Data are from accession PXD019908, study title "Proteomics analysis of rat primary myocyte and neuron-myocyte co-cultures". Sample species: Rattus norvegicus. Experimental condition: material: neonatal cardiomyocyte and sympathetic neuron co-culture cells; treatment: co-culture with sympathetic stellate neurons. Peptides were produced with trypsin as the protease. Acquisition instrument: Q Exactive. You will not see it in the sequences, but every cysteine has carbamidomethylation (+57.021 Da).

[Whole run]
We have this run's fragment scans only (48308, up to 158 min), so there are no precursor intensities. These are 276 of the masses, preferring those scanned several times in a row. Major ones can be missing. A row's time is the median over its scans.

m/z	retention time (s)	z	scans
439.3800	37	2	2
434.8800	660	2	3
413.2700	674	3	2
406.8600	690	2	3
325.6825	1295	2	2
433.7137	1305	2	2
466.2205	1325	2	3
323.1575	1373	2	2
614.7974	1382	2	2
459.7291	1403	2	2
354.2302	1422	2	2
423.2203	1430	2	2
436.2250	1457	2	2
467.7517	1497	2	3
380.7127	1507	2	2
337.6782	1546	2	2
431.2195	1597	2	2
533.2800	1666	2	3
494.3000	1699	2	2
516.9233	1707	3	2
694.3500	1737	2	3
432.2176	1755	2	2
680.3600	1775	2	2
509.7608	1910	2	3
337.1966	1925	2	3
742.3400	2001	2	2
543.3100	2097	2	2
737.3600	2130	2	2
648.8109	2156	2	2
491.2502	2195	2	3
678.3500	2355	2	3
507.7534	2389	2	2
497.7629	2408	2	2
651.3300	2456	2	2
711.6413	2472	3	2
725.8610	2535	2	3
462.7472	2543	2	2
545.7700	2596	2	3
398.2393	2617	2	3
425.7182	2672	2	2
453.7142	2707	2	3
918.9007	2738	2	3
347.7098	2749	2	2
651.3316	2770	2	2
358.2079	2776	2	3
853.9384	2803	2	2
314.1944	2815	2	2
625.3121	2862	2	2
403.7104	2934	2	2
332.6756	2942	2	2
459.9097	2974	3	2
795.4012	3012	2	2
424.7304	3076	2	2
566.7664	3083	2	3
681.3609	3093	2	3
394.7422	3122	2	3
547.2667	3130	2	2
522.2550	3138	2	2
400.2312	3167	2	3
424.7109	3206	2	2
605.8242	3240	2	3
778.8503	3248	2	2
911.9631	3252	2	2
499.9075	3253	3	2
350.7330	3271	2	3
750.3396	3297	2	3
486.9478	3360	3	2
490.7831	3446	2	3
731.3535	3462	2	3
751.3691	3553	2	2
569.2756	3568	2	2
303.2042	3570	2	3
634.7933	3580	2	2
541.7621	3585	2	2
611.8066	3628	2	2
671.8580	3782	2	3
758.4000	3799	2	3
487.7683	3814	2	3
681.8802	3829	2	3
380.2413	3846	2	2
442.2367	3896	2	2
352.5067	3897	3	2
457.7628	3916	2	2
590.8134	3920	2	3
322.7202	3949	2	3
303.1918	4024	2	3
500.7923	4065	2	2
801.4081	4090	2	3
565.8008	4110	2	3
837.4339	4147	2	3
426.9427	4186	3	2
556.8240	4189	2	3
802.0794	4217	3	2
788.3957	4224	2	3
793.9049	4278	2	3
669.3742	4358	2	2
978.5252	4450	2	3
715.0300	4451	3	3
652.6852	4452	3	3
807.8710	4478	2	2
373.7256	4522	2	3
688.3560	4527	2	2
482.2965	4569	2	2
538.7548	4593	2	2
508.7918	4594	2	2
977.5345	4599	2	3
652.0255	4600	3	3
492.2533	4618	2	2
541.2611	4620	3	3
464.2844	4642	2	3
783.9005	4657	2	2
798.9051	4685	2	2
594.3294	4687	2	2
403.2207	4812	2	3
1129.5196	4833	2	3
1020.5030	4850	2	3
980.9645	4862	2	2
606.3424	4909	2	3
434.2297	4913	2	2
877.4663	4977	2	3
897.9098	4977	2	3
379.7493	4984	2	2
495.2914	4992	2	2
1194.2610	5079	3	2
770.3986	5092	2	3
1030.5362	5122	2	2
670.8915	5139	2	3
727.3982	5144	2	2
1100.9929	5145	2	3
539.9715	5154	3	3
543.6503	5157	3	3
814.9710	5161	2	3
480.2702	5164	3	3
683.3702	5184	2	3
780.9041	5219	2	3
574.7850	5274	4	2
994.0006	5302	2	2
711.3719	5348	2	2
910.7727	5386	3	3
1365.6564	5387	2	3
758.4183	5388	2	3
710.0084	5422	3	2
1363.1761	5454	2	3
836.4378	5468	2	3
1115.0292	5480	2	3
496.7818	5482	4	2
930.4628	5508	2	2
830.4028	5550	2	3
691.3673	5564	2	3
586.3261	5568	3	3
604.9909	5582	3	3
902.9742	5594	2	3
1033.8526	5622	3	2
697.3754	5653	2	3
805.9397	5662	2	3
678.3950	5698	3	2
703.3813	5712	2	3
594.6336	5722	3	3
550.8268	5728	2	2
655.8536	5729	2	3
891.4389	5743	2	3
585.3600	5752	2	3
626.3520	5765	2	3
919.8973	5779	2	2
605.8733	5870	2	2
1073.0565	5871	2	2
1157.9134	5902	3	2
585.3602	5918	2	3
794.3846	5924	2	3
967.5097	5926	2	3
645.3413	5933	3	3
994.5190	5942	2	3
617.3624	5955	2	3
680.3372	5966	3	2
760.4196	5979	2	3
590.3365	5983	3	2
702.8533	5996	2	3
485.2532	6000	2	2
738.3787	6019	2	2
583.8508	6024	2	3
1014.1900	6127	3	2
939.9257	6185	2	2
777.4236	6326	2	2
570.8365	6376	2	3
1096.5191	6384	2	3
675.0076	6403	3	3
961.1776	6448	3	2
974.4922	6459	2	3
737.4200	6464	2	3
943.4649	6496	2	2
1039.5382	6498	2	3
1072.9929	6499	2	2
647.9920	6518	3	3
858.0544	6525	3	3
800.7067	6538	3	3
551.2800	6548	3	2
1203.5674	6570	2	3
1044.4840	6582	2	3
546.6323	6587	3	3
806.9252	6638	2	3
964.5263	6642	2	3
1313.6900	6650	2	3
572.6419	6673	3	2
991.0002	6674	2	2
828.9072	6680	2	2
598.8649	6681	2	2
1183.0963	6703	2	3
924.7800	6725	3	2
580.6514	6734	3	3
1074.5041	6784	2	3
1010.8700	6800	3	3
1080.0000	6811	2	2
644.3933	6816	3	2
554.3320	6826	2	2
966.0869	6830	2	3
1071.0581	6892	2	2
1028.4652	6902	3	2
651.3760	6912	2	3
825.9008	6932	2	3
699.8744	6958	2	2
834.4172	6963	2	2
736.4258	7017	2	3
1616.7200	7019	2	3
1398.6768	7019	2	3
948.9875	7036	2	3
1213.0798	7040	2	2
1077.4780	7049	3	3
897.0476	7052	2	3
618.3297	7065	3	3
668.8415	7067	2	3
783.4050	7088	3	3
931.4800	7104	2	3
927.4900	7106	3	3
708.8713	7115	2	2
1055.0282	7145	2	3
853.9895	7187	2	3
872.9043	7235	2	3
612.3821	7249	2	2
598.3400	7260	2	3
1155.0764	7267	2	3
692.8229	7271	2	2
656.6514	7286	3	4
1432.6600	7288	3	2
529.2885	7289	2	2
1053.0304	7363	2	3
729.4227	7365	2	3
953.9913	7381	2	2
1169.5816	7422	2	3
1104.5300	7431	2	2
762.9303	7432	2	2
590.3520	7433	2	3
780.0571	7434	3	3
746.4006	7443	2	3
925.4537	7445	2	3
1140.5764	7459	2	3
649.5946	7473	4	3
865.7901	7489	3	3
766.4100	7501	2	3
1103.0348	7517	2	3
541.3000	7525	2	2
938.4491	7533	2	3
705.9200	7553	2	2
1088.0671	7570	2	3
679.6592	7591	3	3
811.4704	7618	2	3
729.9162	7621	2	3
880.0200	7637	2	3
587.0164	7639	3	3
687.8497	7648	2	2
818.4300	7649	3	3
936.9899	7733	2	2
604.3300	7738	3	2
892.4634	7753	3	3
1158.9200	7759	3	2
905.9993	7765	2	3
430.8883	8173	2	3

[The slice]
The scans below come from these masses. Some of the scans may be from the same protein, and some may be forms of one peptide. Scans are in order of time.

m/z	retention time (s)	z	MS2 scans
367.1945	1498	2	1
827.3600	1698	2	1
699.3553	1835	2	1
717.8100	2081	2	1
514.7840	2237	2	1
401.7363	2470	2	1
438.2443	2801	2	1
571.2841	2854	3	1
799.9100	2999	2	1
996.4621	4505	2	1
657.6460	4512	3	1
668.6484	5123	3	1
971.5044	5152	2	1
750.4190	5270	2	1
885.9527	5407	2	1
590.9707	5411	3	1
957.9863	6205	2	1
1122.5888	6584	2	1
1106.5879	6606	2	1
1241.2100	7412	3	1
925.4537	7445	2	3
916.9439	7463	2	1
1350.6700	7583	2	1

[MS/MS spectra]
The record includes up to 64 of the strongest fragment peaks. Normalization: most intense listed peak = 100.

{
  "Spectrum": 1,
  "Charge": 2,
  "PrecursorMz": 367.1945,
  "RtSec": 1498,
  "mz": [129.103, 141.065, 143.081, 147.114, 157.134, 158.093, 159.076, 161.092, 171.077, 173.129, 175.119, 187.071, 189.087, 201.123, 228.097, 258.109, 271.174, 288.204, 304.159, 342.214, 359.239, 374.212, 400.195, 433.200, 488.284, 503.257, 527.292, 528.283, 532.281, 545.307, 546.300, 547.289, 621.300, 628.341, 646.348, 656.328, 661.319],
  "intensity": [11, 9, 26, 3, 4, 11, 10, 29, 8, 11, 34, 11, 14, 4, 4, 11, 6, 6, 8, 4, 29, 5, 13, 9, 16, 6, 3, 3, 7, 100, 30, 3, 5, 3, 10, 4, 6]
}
Peaks accounted for: 141.065 -> TG-H2O internal; 158.093 -> y1-NH3; 159.076 -> TG internal; 161.092 -> a2; 171.077 -> b2-H2O; 175.119 -> y1; 187.071 -> GE internal; 189.087 -> b2; 228.097 -> b3-H2O; 258.109 -> GEA internal; 271.174 -> y2-NH3; 288.204 -> y2; 342.214 -> y3-NH3; 359.239 -> y3; 488.284 -> y4; 527.292 -> y5-H2O; 528.283 -> y5-NH3; 545.307 -> y5; 628.341 -> y6-H2O; 646.348 -> y6
Sequences that fit:
#1 STGEAIR, 0.99
Protein: T-complex protein 1 subunit alpha (Tcp1, P28480)

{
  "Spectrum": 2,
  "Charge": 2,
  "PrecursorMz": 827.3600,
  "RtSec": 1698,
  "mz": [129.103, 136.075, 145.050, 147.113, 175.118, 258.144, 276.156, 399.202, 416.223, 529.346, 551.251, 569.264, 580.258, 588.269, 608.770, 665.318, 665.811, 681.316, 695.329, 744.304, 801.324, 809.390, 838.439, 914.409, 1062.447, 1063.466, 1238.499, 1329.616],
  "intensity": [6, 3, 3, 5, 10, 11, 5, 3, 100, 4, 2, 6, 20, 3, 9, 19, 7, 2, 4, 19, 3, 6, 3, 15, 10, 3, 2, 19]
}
Peaks accounted for: 175.118 -> y1; 399.202 -> b4-NH3; 416.223 -> b4; 588.269 -> y6; 1238.499 -> b12
Sequences that fit:
#1 RTSASSSEMEDGPSGR, 0.60
Protein: Probable ATP-dependent RNA helicase DDX4 (Ddx4, Q64060), if the peptide is right

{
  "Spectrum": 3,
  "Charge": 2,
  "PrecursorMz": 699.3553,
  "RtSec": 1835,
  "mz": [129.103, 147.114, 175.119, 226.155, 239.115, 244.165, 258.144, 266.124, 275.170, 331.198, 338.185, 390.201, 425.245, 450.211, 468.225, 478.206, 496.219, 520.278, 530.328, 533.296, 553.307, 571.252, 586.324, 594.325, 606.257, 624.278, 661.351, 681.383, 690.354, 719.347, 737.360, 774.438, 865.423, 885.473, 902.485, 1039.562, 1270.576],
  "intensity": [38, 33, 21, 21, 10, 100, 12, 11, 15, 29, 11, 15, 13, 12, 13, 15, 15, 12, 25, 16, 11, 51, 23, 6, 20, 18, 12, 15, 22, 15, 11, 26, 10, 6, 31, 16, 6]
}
Peaks accounted for: 129.103 -> y1-H2O; 147.114 -> y1; 226.155 -> y2-H2O; 239.115 -> TH internal; 244.165 -> y2; 266.124 -> HQ internal; 331.198 -> y3; 478.206 -> b5-H2O; 496.219 -> b5; 520.278 -> y9++; 533.296 -> y5; 606.257 -> b6-H2O; 624.278 -> b6; 661.351 -> y6; 690.354 -> prec-H2O++; 719.347 -> b7-H2O; 737.360 -> b7; 774.438 -> y7; 865.423 -> b8; 885.473 -> y8-NH3; 902.485 -> y8; 1039.562 -> y9
Sequences that fit:
#1 EGATHQLQTTSPK, 0.99
Protein: RNA binding motif protein 26 (Rbm26, D3ZRC3)

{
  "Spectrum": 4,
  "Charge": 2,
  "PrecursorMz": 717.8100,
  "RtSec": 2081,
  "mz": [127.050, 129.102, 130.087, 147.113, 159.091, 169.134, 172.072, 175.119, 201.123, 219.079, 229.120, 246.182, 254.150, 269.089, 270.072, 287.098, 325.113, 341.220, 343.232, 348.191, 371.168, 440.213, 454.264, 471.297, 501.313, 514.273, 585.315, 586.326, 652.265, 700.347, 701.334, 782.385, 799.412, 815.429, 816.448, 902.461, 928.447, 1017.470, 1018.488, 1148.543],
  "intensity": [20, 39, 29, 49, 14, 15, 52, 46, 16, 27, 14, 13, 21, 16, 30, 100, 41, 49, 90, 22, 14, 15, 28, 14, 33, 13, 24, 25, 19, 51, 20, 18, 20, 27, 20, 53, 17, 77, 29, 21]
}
Peaks accounted for: 129.102 -> y1-H2O; 130.087 -> y1-NH3; 147.113 -> y1; 172.072 -> b2; 246.182 -> y2; 269.089 -> b3-H2O; 270.072 -> b3-NH3; 287.098 -> b3; 343.232 -> y3; 440.213 -> DQPV internal; 454.264 -> y4-NH3; 471.297 -> y4; 586.326 -> y5; 815.429 -> y7; 902.461 -> y8; 1017.470 -> y9; 1148.543 -> y10
Sequences that fit:
#1 GNDMDSTQDQPVK, 0.99
Protein: Glycylpeptide N-tetradecanoyltransferase 1 (Nmt1, Q8K1Q0)

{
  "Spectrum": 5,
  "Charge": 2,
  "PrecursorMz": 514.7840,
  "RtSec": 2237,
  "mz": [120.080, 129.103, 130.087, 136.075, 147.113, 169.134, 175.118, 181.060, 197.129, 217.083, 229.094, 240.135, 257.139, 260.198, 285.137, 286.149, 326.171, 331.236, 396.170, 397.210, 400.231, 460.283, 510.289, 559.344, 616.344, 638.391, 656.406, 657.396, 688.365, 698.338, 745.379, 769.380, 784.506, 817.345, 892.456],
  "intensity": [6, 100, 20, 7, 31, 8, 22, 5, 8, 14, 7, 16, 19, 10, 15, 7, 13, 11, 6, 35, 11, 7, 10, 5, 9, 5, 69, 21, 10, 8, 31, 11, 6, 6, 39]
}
Peaks accounted for: 129.103 -> y1-H2O; 130.087 -> y1-NH3; 147.113 -> y1; 217.083 -> a2; 260.198 -> y2; 326.171 -> PVE internal; 331.236 -> y3; 397.210 -> PVEA internal; 460.283 -> y4; 559.344 -> y5; 638.391 -> y6-H2O; 656.406 -> y6; 698.338 -> b6; 769.380 -> b7; 784.506 -> y7
Sequences that fit:
#1 DEKPVEAIK, 0.99
Protein: DnaJ homolog subfamily C member 3 (Dnajc3, Q9R0T3)

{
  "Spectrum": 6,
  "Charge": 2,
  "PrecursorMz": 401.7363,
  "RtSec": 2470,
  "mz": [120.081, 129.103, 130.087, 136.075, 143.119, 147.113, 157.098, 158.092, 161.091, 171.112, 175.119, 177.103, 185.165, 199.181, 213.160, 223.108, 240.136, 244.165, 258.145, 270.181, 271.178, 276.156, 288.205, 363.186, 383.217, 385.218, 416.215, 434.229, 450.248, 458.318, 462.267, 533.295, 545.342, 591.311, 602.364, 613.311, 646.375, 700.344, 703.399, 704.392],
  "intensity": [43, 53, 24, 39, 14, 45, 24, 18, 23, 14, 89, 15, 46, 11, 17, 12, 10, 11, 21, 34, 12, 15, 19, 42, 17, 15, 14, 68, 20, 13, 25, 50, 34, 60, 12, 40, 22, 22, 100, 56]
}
Peaks accounted for: 129.103 -> a2; 130.087 -> y1-NH3; 143.119 -> GL-CO internal; 147.113 -> y1; 157.098 -> b2; 171.112 -> GL internal; 185.165 -> LV-CO internal; 213.160 -> LV internal; 258.145 -> y2-H2O; 270.181 -> b3; 276.156 -> y2; 363.186 -> y3; 416.215 -> y4-H2O; 434.229 -> y4; 533.295 -> y5; 646.375 -> y6; 703.399 -> y7
Sequences that fit:
#1 VGLVASEK, 0.99
Protein: Glucosylceramidase (Gba1, B2RYC9)

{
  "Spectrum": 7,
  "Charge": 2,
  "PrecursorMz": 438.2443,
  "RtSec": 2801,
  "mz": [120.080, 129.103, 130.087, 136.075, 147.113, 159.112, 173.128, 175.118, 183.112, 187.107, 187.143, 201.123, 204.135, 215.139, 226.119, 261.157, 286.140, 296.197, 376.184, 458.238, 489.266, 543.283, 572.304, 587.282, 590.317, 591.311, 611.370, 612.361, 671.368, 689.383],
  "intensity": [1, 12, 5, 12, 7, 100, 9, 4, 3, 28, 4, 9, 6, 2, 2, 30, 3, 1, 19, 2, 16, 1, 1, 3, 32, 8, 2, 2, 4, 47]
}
Peaks accounted for: 129.103 -> y1-H2O; 130.087 -> y1-NH3; 147.113 -> y1; 159.112 -> a2; 173.128 -> VT-CO internal; 183.112 -> VT-H2O internal; 187.107 -> b2; 187.143 -> TL-CO internal; 201.123 -> VT internal; 204.135 -> y2; 215.139 -> TL internal; 261.157 -> y3; 286.140 -> LDG internal; 376.184 -> y4; 489.266 -> y5; 572.304 -> y6-H2O; 590.317 -> y6; 671.368 -> y7-H2O; 689.383 -> y7
Sequences that fit:
#1 SVVTLDGGK, 0.99
Protein: Fatty acid-binding protein, heart (Fabp3, P07483)

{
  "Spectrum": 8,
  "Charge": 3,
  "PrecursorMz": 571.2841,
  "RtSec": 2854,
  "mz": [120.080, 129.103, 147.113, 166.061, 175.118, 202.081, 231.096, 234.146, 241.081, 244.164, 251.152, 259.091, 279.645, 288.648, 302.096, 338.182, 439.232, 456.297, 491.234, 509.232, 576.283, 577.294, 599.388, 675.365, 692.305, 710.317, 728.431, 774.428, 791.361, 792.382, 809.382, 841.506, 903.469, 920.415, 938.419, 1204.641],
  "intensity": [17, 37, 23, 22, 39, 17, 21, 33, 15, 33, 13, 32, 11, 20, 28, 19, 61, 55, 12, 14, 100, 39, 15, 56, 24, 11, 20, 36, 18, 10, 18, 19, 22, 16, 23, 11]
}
Peaks accounted for: 175.118 -> y1; 202.081 -> SN internal; 231.096 -> a2; 241.081 -> b2-H2O; 251.152 -> IH internal; 259.091 -> b2; 279.645 -> y4-H2O++; 288.648 -> y4++; 338.182 -> y2; 439.232 -> y3; 491.234 -> b4-H2O; 509.232 -> b4; 576.283 -> y4; 675.365 -> y5; 692.305 -> b6-H2O; 710.317 -> b6; 774.428 -> y6; 791.361 -> b7-H2O; 809.382 -> b7; 903.469 -> y7; 920.415 -> b8-H2O; 938.419 -> b8
Sequences that fit:
#1 EEIHSNVEVVHTYR, 0.99
Protein: Protein NDRG1 (Ndrg1, Q6JE36)

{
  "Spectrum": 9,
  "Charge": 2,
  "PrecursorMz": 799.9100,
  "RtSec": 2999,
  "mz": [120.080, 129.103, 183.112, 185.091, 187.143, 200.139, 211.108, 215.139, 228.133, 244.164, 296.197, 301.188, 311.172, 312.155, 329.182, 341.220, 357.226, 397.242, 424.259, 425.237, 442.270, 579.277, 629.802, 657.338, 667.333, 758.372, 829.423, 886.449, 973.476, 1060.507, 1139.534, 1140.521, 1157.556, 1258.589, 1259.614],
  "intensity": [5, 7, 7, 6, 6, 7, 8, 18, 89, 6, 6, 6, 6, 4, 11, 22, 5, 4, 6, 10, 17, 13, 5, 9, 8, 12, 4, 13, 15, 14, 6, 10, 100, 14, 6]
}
Peaks accounted for: 129.103 -> y1-H2O; 185.091 -> PS internal; 187.143 -> IT-CO internal; 200.139 -> a2; 211.108 -> b2-NH3; 215.139 -> IT internal; 228.133 -> b2; 244.164 -> y2; 301.188 -> y3; 311.172 -> NIT-H2O internal; 329.182 -> NIT internal; 341.220 -> b3; 424.259 -> b4-H2O; 425.237 -> b4-NH3; 442.270 -> b4; 579.277 -> y13++; 629.802 -> y14++; 657.338 -> y7; 758.372 -> y8; 829.423 -> y9; 886.449 -> y10; 973.476 -> y11; 1060.507 -> y12; 1139.534 -> y13-H2O; 1140.521 -> y13-NH3; 1157.556 -> y13; 1258.589 -> y14
Sequences that fit:
#1 LNITPSSGATGNNAGPK, 0.99
Protein: Protein NDRG1 (Ndrg1, Q6JE36)

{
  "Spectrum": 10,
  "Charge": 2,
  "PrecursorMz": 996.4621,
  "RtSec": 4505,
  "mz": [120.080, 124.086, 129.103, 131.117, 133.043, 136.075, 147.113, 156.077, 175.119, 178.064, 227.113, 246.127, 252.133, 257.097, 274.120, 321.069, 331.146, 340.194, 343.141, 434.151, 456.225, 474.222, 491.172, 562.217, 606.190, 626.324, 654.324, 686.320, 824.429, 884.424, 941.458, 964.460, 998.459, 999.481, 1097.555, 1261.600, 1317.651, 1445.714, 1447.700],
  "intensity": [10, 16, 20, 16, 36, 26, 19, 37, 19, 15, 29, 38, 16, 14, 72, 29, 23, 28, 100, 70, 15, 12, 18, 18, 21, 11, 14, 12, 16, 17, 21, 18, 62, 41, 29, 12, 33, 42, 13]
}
Peaks accounted for: 133.043 -> Imm-C(cam); 136.075 -> Imm-Y; 156.077 -> y1; 227.113 -> y2; 246.127 -> a2; 274.120 -> b2; 321.069 -> CC internal; 340.194 -> y3; 434.151 -> b3; 491.172 -> CCIG internal; 686.320 -> y6; 884.424 -> y8; 941.458 -> y9; 998.459 -> y10; 1097.555 -> y11; 1317.651 -> y13
Sequences that fit:
#1 ICCIGAGYVGGPTCSVIAH, 0.99
Protein: a variant or close relative of UDP-glucose 6-dehydrogenase (Ugdh, O70199)

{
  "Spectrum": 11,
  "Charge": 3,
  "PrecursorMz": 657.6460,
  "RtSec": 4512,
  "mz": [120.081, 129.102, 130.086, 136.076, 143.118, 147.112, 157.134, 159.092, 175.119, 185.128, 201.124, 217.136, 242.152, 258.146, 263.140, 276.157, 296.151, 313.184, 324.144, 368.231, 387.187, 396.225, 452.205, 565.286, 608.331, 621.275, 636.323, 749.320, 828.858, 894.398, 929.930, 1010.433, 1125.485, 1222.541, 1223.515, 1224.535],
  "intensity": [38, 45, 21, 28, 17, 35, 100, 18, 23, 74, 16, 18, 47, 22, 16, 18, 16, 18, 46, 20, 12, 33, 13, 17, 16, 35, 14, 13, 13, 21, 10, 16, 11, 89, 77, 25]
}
Peaks accounted for: 120.081 -> Imm-F; 129.102 -> y1-H2O; 130.086 -> y1-NH3; 147.112 -> y1; 157.134 -> a2; 159.092 -> Imm-W; 185.128 -> b2; 242.152 -> LQ internal; 258.146 -> y2-H2O; 276.157 -> y2; 296.151 -> WH-CO internal; 324.144 -> WH internal; 387.187 -> y3-H2O; 452.205 -> QWH internal; 565.286 -> LQWH internal; 621.275 -> y5; 749.320 -> y6; 828.858 -> y13-NH3++; 1010.433 -> y8; 1125.485 -> y9; 1222.541 -> y10
Sequences that fit:
#1 LALQWHPDNFQSEEEK, 0.99
Protein: DnaJ homolog subfamily C member 3 (Dnajc3, Q9R0T3)

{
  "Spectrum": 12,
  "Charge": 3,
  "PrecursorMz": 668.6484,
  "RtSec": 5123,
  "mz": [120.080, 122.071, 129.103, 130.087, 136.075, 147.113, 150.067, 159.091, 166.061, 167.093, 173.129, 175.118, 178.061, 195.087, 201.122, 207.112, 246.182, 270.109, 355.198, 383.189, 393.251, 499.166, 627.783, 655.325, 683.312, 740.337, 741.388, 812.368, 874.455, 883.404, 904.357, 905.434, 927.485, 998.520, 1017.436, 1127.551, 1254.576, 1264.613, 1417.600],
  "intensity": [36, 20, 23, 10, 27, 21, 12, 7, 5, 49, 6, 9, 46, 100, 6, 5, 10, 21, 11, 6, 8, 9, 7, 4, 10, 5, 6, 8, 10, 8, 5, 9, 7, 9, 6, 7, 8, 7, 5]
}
Peaks accounted for: 120.080 -> Imm-F; 129.103 -> y1-H2O; 130.087 -> y1-NH3; 136.075 -> Imm-Y; 147.113 -> y1; 159.091 -> Imm-W; 167.093 -> a2; 195.087 -> b2; 246.182 -> y2; 270.109 -> PGD internal; 393.251 -> y3; 683.312 -> PGDIYH internal; 740.337 -> b7; 741.388 -> y6; 905.434 -> y15++; 927.485 -> y7; 998.520 -> y8; 1127.551 -> y9; 1264.613 -> y10
Sequences that fit:
#1 GHPGDIYHEAWANYFVK, 0.99
Protein: Glucosylceramidase (Gba1, B2RYC9)

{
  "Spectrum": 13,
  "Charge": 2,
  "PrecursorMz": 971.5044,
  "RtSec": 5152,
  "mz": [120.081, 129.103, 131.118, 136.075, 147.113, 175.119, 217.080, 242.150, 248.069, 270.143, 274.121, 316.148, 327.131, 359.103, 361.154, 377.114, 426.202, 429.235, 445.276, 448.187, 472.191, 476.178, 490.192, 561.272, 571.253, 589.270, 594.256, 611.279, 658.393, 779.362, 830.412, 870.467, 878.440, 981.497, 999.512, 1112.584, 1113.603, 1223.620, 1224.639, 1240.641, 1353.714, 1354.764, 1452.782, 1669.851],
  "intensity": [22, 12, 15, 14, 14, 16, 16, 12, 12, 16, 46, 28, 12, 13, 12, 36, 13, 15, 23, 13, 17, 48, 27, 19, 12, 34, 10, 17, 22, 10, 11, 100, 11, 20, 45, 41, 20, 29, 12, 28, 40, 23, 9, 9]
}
Peaks accounted for: 129.103 -> y1-H2O; 147.113 -> y1; 217.080 -> SE internal; 242.150 -> LQ internal; 248.069 -> CS internal; 274.121 -> b2; 316.148 -> SEV internal; 327.131 -> PDN internal; 359.103 -> CSE-H2O internal; 361.154 -> b3; 377.114 -> CSE internal; 429.235 -> SEVL internal; 445.276 -> y4; 472.191 -> b4-H2O; 476.178 -> CSEV internal; 490.192 -> b4; 561.272 -> a5; 571.253 -> b5-H2O; 589.270 -> b5; 611.279 -> PDNVNA internal; 658.393 -> y6; 830.412 -> b7; 870.467 -> y8; 981.497 -> y9-H2O; 999.512 -> y9; 1112.584 -> y10; 1223.620 -> y11-NH3; 1240.641 -> y11; 1353.714 -> y12; 1452.782 -> y13
Sequences that fit:
#1 ICSEVLQLEPDNVNALK, 0.99
Protein: DnaJ homolog subfamily C member 3 (Dnajc3, Q9R0T3)

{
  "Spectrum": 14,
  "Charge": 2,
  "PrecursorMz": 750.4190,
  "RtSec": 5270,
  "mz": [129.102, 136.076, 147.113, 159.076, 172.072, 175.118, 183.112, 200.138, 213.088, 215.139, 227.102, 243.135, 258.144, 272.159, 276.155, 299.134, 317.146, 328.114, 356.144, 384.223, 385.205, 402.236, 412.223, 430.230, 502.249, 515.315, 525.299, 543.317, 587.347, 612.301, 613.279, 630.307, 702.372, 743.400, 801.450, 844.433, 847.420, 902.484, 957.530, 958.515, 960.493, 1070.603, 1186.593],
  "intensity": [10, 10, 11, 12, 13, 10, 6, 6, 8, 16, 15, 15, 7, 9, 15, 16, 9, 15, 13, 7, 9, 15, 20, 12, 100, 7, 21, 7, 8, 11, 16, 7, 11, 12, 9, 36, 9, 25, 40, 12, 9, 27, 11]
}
Peaks accounted for: 129.102 -> y1-H2O; 147.113 -> y1; 159.076 -> b2; 215.139 -> LT internal; 227.102 -> PE internal; 258.144 -> y2-H2O; 272.159 -> TGL internal; 276.155 -> y2; 299.134 -> b4-H2O; 317.146 -> b4; 356.144 -> PEE internal; 402.236 -> a5; 412.223 -> b5-H2O; 430.230 -> b5; 502.249 -> y4; 515.315 -> a6; 525.299 -> b6-H2O; 543.317 -> b6; 612.301 -> y5-H2O; 613.279 -> y5-NH3; 630.307 -> y5; 743.400 -> y6; 844.433 -> y7; 957.530 -> y8; 1070.603 -> y9
Sequences that fit:
#1 TGTGLLLTLQPEEK, 0.99
Protein: Glucosylceramidase (Gba1, B2RYC9)

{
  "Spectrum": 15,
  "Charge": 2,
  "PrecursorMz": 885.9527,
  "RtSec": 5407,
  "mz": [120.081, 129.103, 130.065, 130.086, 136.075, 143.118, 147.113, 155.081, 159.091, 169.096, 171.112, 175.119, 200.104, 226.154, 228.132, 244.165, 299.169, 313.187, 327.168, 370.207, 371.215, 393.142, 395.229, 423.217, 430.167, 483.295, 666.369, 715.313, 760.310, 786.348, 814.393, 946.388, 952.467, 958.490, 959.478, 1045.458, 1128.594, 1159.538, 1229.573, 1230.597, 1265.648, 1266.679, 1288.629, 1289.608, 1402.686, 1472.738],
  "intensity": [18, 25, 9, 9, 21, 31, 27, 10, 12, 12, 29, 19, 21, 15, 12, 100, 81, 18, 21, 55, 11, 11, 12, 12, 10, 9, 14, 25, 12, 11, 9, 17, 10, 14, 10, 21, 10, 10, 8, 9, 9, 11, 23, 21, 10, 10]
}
Peaks accounted for: 129.103 -> y1-H2O; 130.086 -> y1-NH3; 136.075 -> Imm-Y; 143.118 -> a2; 147.113 -> y1; 159.091 -> Imm-W; 171.112 -> b2; 200.104 -> QA internal; 226.154 -> y2-H2O; 228.132 -> VQ internal; 244.165 -> y2; 299.169 -> b3; 313.187 -> QAL internal; 370.207 -> b4; 423.217 -> HWV internal; 483.295 -> b5; 666.369 -> y5; 958.490 -> y7; 959.478 -> b9-NH3; 1128.594 -> y9; 1288.629 -> y10; 1472.738 -> y12
Sequences that fit:
#1 AVQALCAVYEHWVPK, 0.99
Protein: UDP-glucose 6-dehydrogenase (Ugdh, O70199)

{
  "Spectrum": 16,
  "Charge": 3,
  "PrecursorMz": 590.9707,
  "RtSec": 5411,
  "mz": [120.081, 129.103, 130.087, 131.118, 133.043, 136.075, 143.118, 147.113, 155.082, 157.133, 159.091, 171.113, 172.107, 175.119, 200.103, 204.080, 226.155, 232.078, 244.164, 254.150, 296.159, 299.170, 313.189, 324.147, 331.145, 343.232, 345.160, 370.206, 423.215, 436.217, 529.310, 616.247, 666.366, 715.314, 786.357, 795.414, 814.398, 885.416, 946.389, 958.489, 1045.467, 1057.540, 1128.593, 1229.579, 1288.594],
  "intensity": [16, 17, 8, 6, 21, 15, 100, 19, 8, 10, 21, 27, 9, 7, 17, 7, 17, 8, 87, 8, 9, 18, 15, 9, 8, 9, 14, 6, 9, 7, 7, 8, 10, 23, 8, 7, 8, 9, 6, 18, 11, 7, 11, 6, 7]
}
The same neutral mass as scan 15, in a different charge state and at about the same time. Shared peaks include that scan's b2, b3, b4, y1, y2, y5, y7 and y9.
Peaks accounted for: 129.103 -> y1-H2O; 130.087 -> y1-NH3; 133.043 -> Imm-C(cam); 136.075 -> Imm-Y; 143.118 -> a2; 147.113 -> y1; 159.091 -> Imm-W; 171.113 -> b2; 172.107 -> QA-CO internal; 200.103 -> QA internal; 226.155 -> y2-H2O; 244.164 -> y2; 299.170 -> b3; 343.232 -> y3; 345.160 -> ALC internal; 370.206 -> b4; 423.215 -> HWV internal; 529.310 -> y4; 616.247 -> YEHW internal; 666.366 -> y5; 795.414 -> y6; 958.489 -> y7; 1057.540 -> y8; 1128.593 -> y9; 1288.594 -> y10
Sequences that fit:
#1 AVQALCAVYEHWVPK, 0.99
Protein: UDP-glucose 6-dehydrogenase (Ugdh, O70199)

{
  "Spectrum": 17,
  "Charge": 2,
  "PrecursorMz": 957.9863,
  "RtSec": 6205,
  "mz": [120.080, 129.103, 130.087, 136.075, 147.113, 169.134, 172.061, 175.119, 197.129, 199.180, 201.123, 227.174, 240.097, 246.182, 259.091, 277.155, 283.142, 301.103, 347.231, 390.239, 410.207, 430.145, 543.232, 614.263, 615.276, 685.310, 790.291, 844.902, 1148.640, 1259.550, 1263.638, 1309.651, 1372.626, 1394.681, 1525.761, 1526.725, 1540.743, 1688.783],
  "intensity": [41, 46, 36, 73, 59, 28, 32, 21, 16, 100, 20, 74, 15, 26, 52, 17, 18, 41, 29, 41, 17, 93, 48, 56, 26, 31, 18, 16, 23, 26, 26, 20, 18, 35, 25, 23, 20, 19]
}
Peaks accounted for: 129.103 -> y1-H2O; 130.087 -> y1-NH3; 136.075 -> Imm-Y; 147.113 -> y1; 169.134 -> PV-CO internal; 197.129 -> PV internal; 199.180 -> a2; 201.123 -> TV internal; 227.174 -> b2; 246.182 -> y2; 277.155 -> LY internal; 347.231 -> y3; 390.239 -> b3; 844.902 -> y14++; 1148.640 -> y10; 1259.550 -> b10; 1263.638 -> y11; 1394.681 -> y12; 1525.761 -> y13; 1688.783 -> y14
Sequences that fit:
#1 ILYMMDEINNPVLTVK and a sodium ion in place of a proton (+21.982 Da), position not fixed by the fragments, 0.90
Protein: Cytochrome c oxidase subunit 2 (Mt-co2, P00406)

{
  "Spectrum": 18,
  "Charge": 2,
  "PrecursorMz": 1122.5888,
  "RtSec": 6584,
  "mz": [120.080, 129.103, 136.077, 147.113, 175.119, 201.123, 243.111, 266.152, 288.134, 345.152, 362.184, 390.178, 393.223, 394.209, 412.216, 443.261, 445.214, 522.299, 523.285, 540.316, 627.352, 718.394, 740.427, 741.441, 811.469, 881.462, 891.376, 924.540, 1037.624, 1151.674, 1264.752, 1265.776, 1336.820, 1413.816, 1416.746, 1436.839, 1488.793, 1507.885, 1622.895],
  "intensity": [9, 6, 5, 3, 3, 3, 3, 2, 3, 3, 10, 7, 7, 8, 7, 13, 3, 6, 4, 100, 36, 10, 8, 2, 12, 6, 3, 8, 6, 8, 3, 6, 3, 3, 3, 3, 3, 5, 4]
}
Peaks accounted for: 120.080 -> Imm-F; 129.103 -> y1-H2O; 147.113 -> y1; 201.123 -> LS internal; 362.184 -> a5; 390.178 -> b5; 394.209 -> PPAQ internal; 443.261 -> y4; 523.285 -> y5-NH3; 540.316 -> y5; 627.352 -> y6; 740.427 -> y7; 811.469 -> y8; 891.376 -> b10-H2O; 924.540 -> y9; 1037.624 -> y10; 1151.674 -> y11; 1264.752 -> y12; 1436.839 -> y14; 1507.885 -> y15; 1622.895 -> y16
Sequences that fit:
#1 GFGGAMTDATALNILALSPPAQK, 0.99
Protein: Glucosylceramidase (Gba1, B2RYC9)

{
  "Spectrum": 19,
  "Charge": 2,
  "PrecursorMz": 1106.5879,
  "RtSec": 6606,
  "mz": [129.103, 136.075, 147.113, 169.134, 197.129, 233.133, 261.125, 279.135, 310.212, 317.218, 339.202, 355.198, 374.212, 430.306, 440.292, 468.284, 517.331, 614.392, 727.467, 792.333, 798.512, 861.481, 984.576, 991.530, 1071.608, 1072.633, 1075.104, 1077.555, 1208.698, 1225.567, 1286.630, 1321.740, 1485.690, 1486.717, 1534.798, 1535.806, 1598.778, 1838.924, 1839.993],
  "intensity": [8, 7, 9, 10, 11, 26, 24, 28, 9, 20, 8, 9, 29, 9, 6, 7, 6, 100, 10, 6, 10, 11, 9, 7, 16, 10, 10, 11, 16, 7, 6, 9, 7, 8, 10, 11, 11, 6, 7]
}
Peaks accounted for: 129.103 -> y1-H2O; 147.113 -> y1; 197.129 -> b2-CH4SO; 233.133 -> a2; 261.125 -> b2; 310.212 -> b3-CH4SO; 317.218 -> y3; 355.198 -> PSLG internal; 374.212 -> b3; 430.306 -> y4; 517.331 -> y5; 614.392 -> y6; 727.467 -> y7; 792.333 -> b7; 798.512 -> y8; 984.576 -> y9; 1071.608 -> y10; 1077.555 -> b10-CH4SO; 1208.698 -> y11; 1321.740 -> y12; 1485.690 -> b13; 1598.778 -> b14; 1838.924 -> y17
Sequences that fit:
#1 M[Oxidation]LISSEDVLHSWAIPSLGLK, 0.99
Protein: a variant or close relative of Cytochrome c oxidase subunit 2 (Mt-co2, P00406)

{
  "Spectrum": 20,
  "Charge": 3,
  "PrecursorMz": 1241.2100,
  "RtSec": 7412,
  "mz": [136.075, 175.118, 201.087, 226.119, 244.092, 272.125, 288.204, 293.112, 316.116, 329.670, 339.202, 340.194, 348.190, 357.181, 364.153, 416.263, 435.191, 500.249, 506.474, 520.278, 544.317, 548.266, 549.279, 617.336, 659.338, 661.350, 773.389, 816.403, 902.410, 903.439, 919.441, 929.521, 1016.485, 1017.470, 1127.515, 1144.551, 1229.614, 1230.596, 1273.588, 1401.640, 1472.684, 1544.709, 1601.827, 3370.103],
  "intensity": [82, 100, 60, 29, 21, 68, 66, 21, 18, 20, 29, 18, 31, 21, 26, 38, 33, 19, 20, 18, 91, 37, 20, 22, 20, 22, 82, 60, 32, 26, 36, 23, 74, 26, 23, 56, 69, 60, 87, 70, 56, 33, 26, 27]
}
Peaks accounted for: 136.075 -> Imm-Y; 175.118 -> y1; 201.087 -> b2; 244.092 -> QD internal; 272.125 -> b3; 288.204 -> y2; 293.112 -> YE internal; 316.116 -> DEA internal; 357.181 -> IQD internal; 364.153 -> EAY internal; 416.263 -> y3; 435.191 -> b4; 520.278 -> a5; 544.317 -> y4; 548.266 -> b5; 659.338 -> y5; 661.350 -> b6; 773.389 -> y6; 919.441 -> b8; 1016.485 -> y8; 1127.515 -> y9-NH3; 1144.551 -> y9; 1273.588 -> y10; 1401.640 -> y11; 1472.684 -> y12
Sequences that fit:
#1 AEAYLIEEMYDEAIQDYEAAQEQNENDQQIR as its M+2 isotope, 0.80
#2 AEAYLIEEMYDEAIQ[Deamidated]DYEAAQEQNENDQQIR as its M+1 isotope, 0.20
Protein: DnaJ homolog subfamily C member 3 (Dnajc3, Q9R0T3)

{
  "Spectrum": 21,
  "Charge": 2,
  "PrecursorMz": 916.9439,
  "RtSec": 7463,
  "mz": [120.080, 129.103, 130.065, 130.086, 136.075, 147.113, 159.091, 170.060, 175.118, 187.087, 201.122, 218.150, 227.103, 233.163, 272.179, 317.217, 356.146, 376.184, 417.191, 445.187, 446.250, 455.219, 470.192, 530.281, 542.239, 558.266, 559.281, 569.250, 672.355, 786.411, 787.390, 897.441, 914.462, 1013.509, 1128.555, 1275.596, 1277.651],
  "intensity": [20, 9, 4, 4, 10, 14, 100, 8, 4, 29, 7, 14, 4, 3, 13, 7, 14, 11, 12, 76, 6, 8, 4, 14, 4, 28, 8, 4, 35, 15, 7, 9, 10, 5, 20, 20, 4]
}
Peaks accounted for: 120.080 -> Imm-F; 129.103 -> y1-H2O; 130.086 -> y1-NH3; 147.113 -> y1; 159.091 -> Imm-W; 201.122 -> y2-NH3; 218.150 -> y2; 227.103 -> PE internal; 317.217 -> y3; 356.146 -> PEE internal; 376.184 -> IFD internal; 417.191 -> a3; 445.187 -> b3; 558.266 -> b4; 672.355 -> y6; 786.411 -> y7; 897.441 -> y8-NH3; 914.462 -> y8; 1013.509 -> y9; 1128.555 -> y10; 1275.596 -> y11
Sequences that fit:
#1 [Gln->pyro-Glu]-QFWIFDVQNPEEVAK, 0.99
Protein: Platelet glycoprotein 4 (Cd36, Q07969)

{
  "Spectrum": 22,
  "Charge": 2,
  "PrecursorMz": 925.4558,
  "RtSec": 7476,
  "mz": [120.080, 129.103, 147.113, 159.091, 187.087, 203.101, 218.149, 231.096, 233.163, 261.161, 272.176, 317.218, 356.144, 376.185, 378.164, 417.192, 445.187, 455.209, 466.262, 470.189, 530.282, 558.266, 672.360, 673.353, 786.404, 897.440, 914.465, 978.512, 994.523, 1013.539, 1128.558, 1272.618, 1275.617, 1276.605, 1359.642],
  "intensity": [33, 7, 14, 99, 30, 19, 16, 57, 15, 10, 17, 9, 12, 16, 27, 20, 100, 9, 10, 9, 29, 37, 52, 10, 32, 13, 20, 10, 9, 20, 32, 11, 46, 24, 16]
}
Compared with scan 21, this peptide measures about 17.02 Da heavier. Shared peaks include that scan's y1, y2, y3, y6, y7, y8 and y10.
Peaks accounted for: 120.080 -> Imm-F; 129.103 -> y1-H2O; 147.113 -> y1; 159.091 -> Imm-W; 218.149 -> y2; 261.161 -> IF internal; 317.218 -> y3; 356.144 -> PEE internal; 376.185 -> IFD internal; 445.187 -> b3-NH3; 470.189 -> NPEE internal; 558.266 -> b4-NH3; 672.360 -> y6; 786.404 -> y7; 897.440 -> y8-NH3; 914.465 -> y8; 1013.539 -> y9; 1128.558 -> y10; 1275.617 -> b10
Sequences that fit:
#1 QFWIFDVQNPEEVAK, 0.99
Protein: Platelet glycoprotein 4 (Cd36, Q07969)

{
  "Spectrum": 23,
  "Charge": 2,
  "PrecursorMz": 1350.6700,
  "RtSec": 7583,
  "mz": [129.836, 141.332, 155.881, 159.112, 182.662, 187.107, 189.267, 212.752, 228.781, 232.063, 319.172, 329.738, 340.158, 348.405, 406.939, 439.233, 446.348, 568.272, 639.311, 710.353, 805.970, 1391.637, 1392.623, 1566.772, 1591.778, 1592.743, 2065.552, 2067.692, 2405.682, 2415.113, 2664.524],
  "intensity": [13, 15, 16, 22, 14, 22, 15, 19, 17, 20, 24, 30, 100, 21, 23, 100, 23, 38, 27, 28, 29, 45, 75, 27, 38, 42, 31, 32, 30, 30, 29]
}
Peaks accounted for: 159.112 -> a2; 187.107 -> b2; 319.172 -> y3; 340.158 -> PGGGA internal; 439.233 -> PGGGAV internal; 1392.623 -> y12; 1592.743 -> y14; 2415.113 -> y24
Sequences that fit:
#1 SVVPGGGAVEAALSIYLEN[Deamidated]YATSMGSR, 0.35
#2 SVVPGGGAVEAALSIYLENYATSMGSR as its M+1 isotope, 0.15
Protein: T-complex protein 1 subunit alpha (Tcp1, P28480), if the peptide is right

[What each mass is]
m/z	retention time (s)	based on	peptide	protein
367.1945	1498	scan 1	STGEAIR	Tcp1
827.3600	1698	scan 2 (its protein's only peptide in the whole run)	RTSASSSEMEDGPSGR (uncertain)	Ddx4, if the peptide is right (rests on one peptide)
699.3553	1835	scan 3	EGATHQLQTTSPK	Rbm26
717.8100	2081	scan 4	GNDMDSTQDQPVK	Nmt1
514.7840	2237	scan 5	DEKPVEAIK	Dnajc3
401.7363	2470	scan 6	VGLVASEK	Gba1
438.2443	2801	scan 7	SVVTLDGGK	Fabp3
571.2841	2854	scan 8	EEIHSNVEVVHTYR	Ndrg1
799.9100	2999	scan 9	LNITPSSGATGNNAGPK	Ndrg1
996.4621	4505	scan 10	ICCIGAGYVGGPTCSVIAH	a variant or close relative of Ugdh
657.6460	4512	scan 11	LALQWHPDNFQSEEEK	Dnajc3
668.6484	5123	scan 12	GHPGDIYHEAWANYFVK	Gba1
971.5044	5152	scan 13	ICSEVLQLEPDNVNALK	Dnajc3
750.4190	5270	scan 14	TGTGLLLTLQPEEK	Gba1
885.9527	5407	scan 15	AVQALCAVYEHWVPK	Ugdh
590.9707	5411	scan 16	AVQALCAVYEHWVPK	Ugdh
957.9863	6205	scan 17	ILYMMDEINNPVLTVK with a sodium ion in place of a proton (+21.982 Da) (unlocalised)	Mt-co2
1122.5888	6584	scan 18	GFGGAMTDATALNILALSPPAQK	Gba1
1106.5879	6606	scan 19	M[Oxidation]LISSEDVLHSWAIPSLGLK	a variant or close relative of Mt-co2
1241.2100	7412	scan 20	AEAYLIEEMYDEAIQDYEAAQEQNENDQQIR as its M+2 isotope (uncertain)	Dnajc3
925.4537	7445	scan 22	QFWIFDVQNPEEVAK	Cd36
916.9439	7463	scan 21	[Gln->pyro-Glu]-QFWIFDVQNPEEVAK	Cd36
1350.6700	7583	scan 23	SVVPGGGAVEAALSIYLEN[Deamidated]YATSMGSR (only a guess)	Tcp1, if the peptide is right

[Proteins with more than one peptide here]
- Scans 5, 11, 13 and 20: 4 peptides of DnaJ homolog subfamily C member 3 (Dnajc3, Q9R0T3). These scans cover residues 319-344, 347-377 and 417-432 of its 504 residues.
- Scans 6, 12, 14 and 18: 4 peptides of Glucosylceramidase (Gba1, B2RYC9). These scans cover residues 80-93, 99-121, 218-234 and 452-459 of its 515 residues.
- Scans 8 and 9: 2 peptides of Protein NDRG1 (Ndrg1, Q6JE36). These scans cover residues 199-212 and 372-388 of its 394 residues.
- Scans 10, 15 and 16: 2 peptides of UDP-glucose 6-dehydrogenase (Ugdh, O70199) or of its close relatives.
- Scans 17 and 19: 2 peptides of Cytochrome c oxidase subunit 2 (Mt-co2, P00406) or of its close relatives.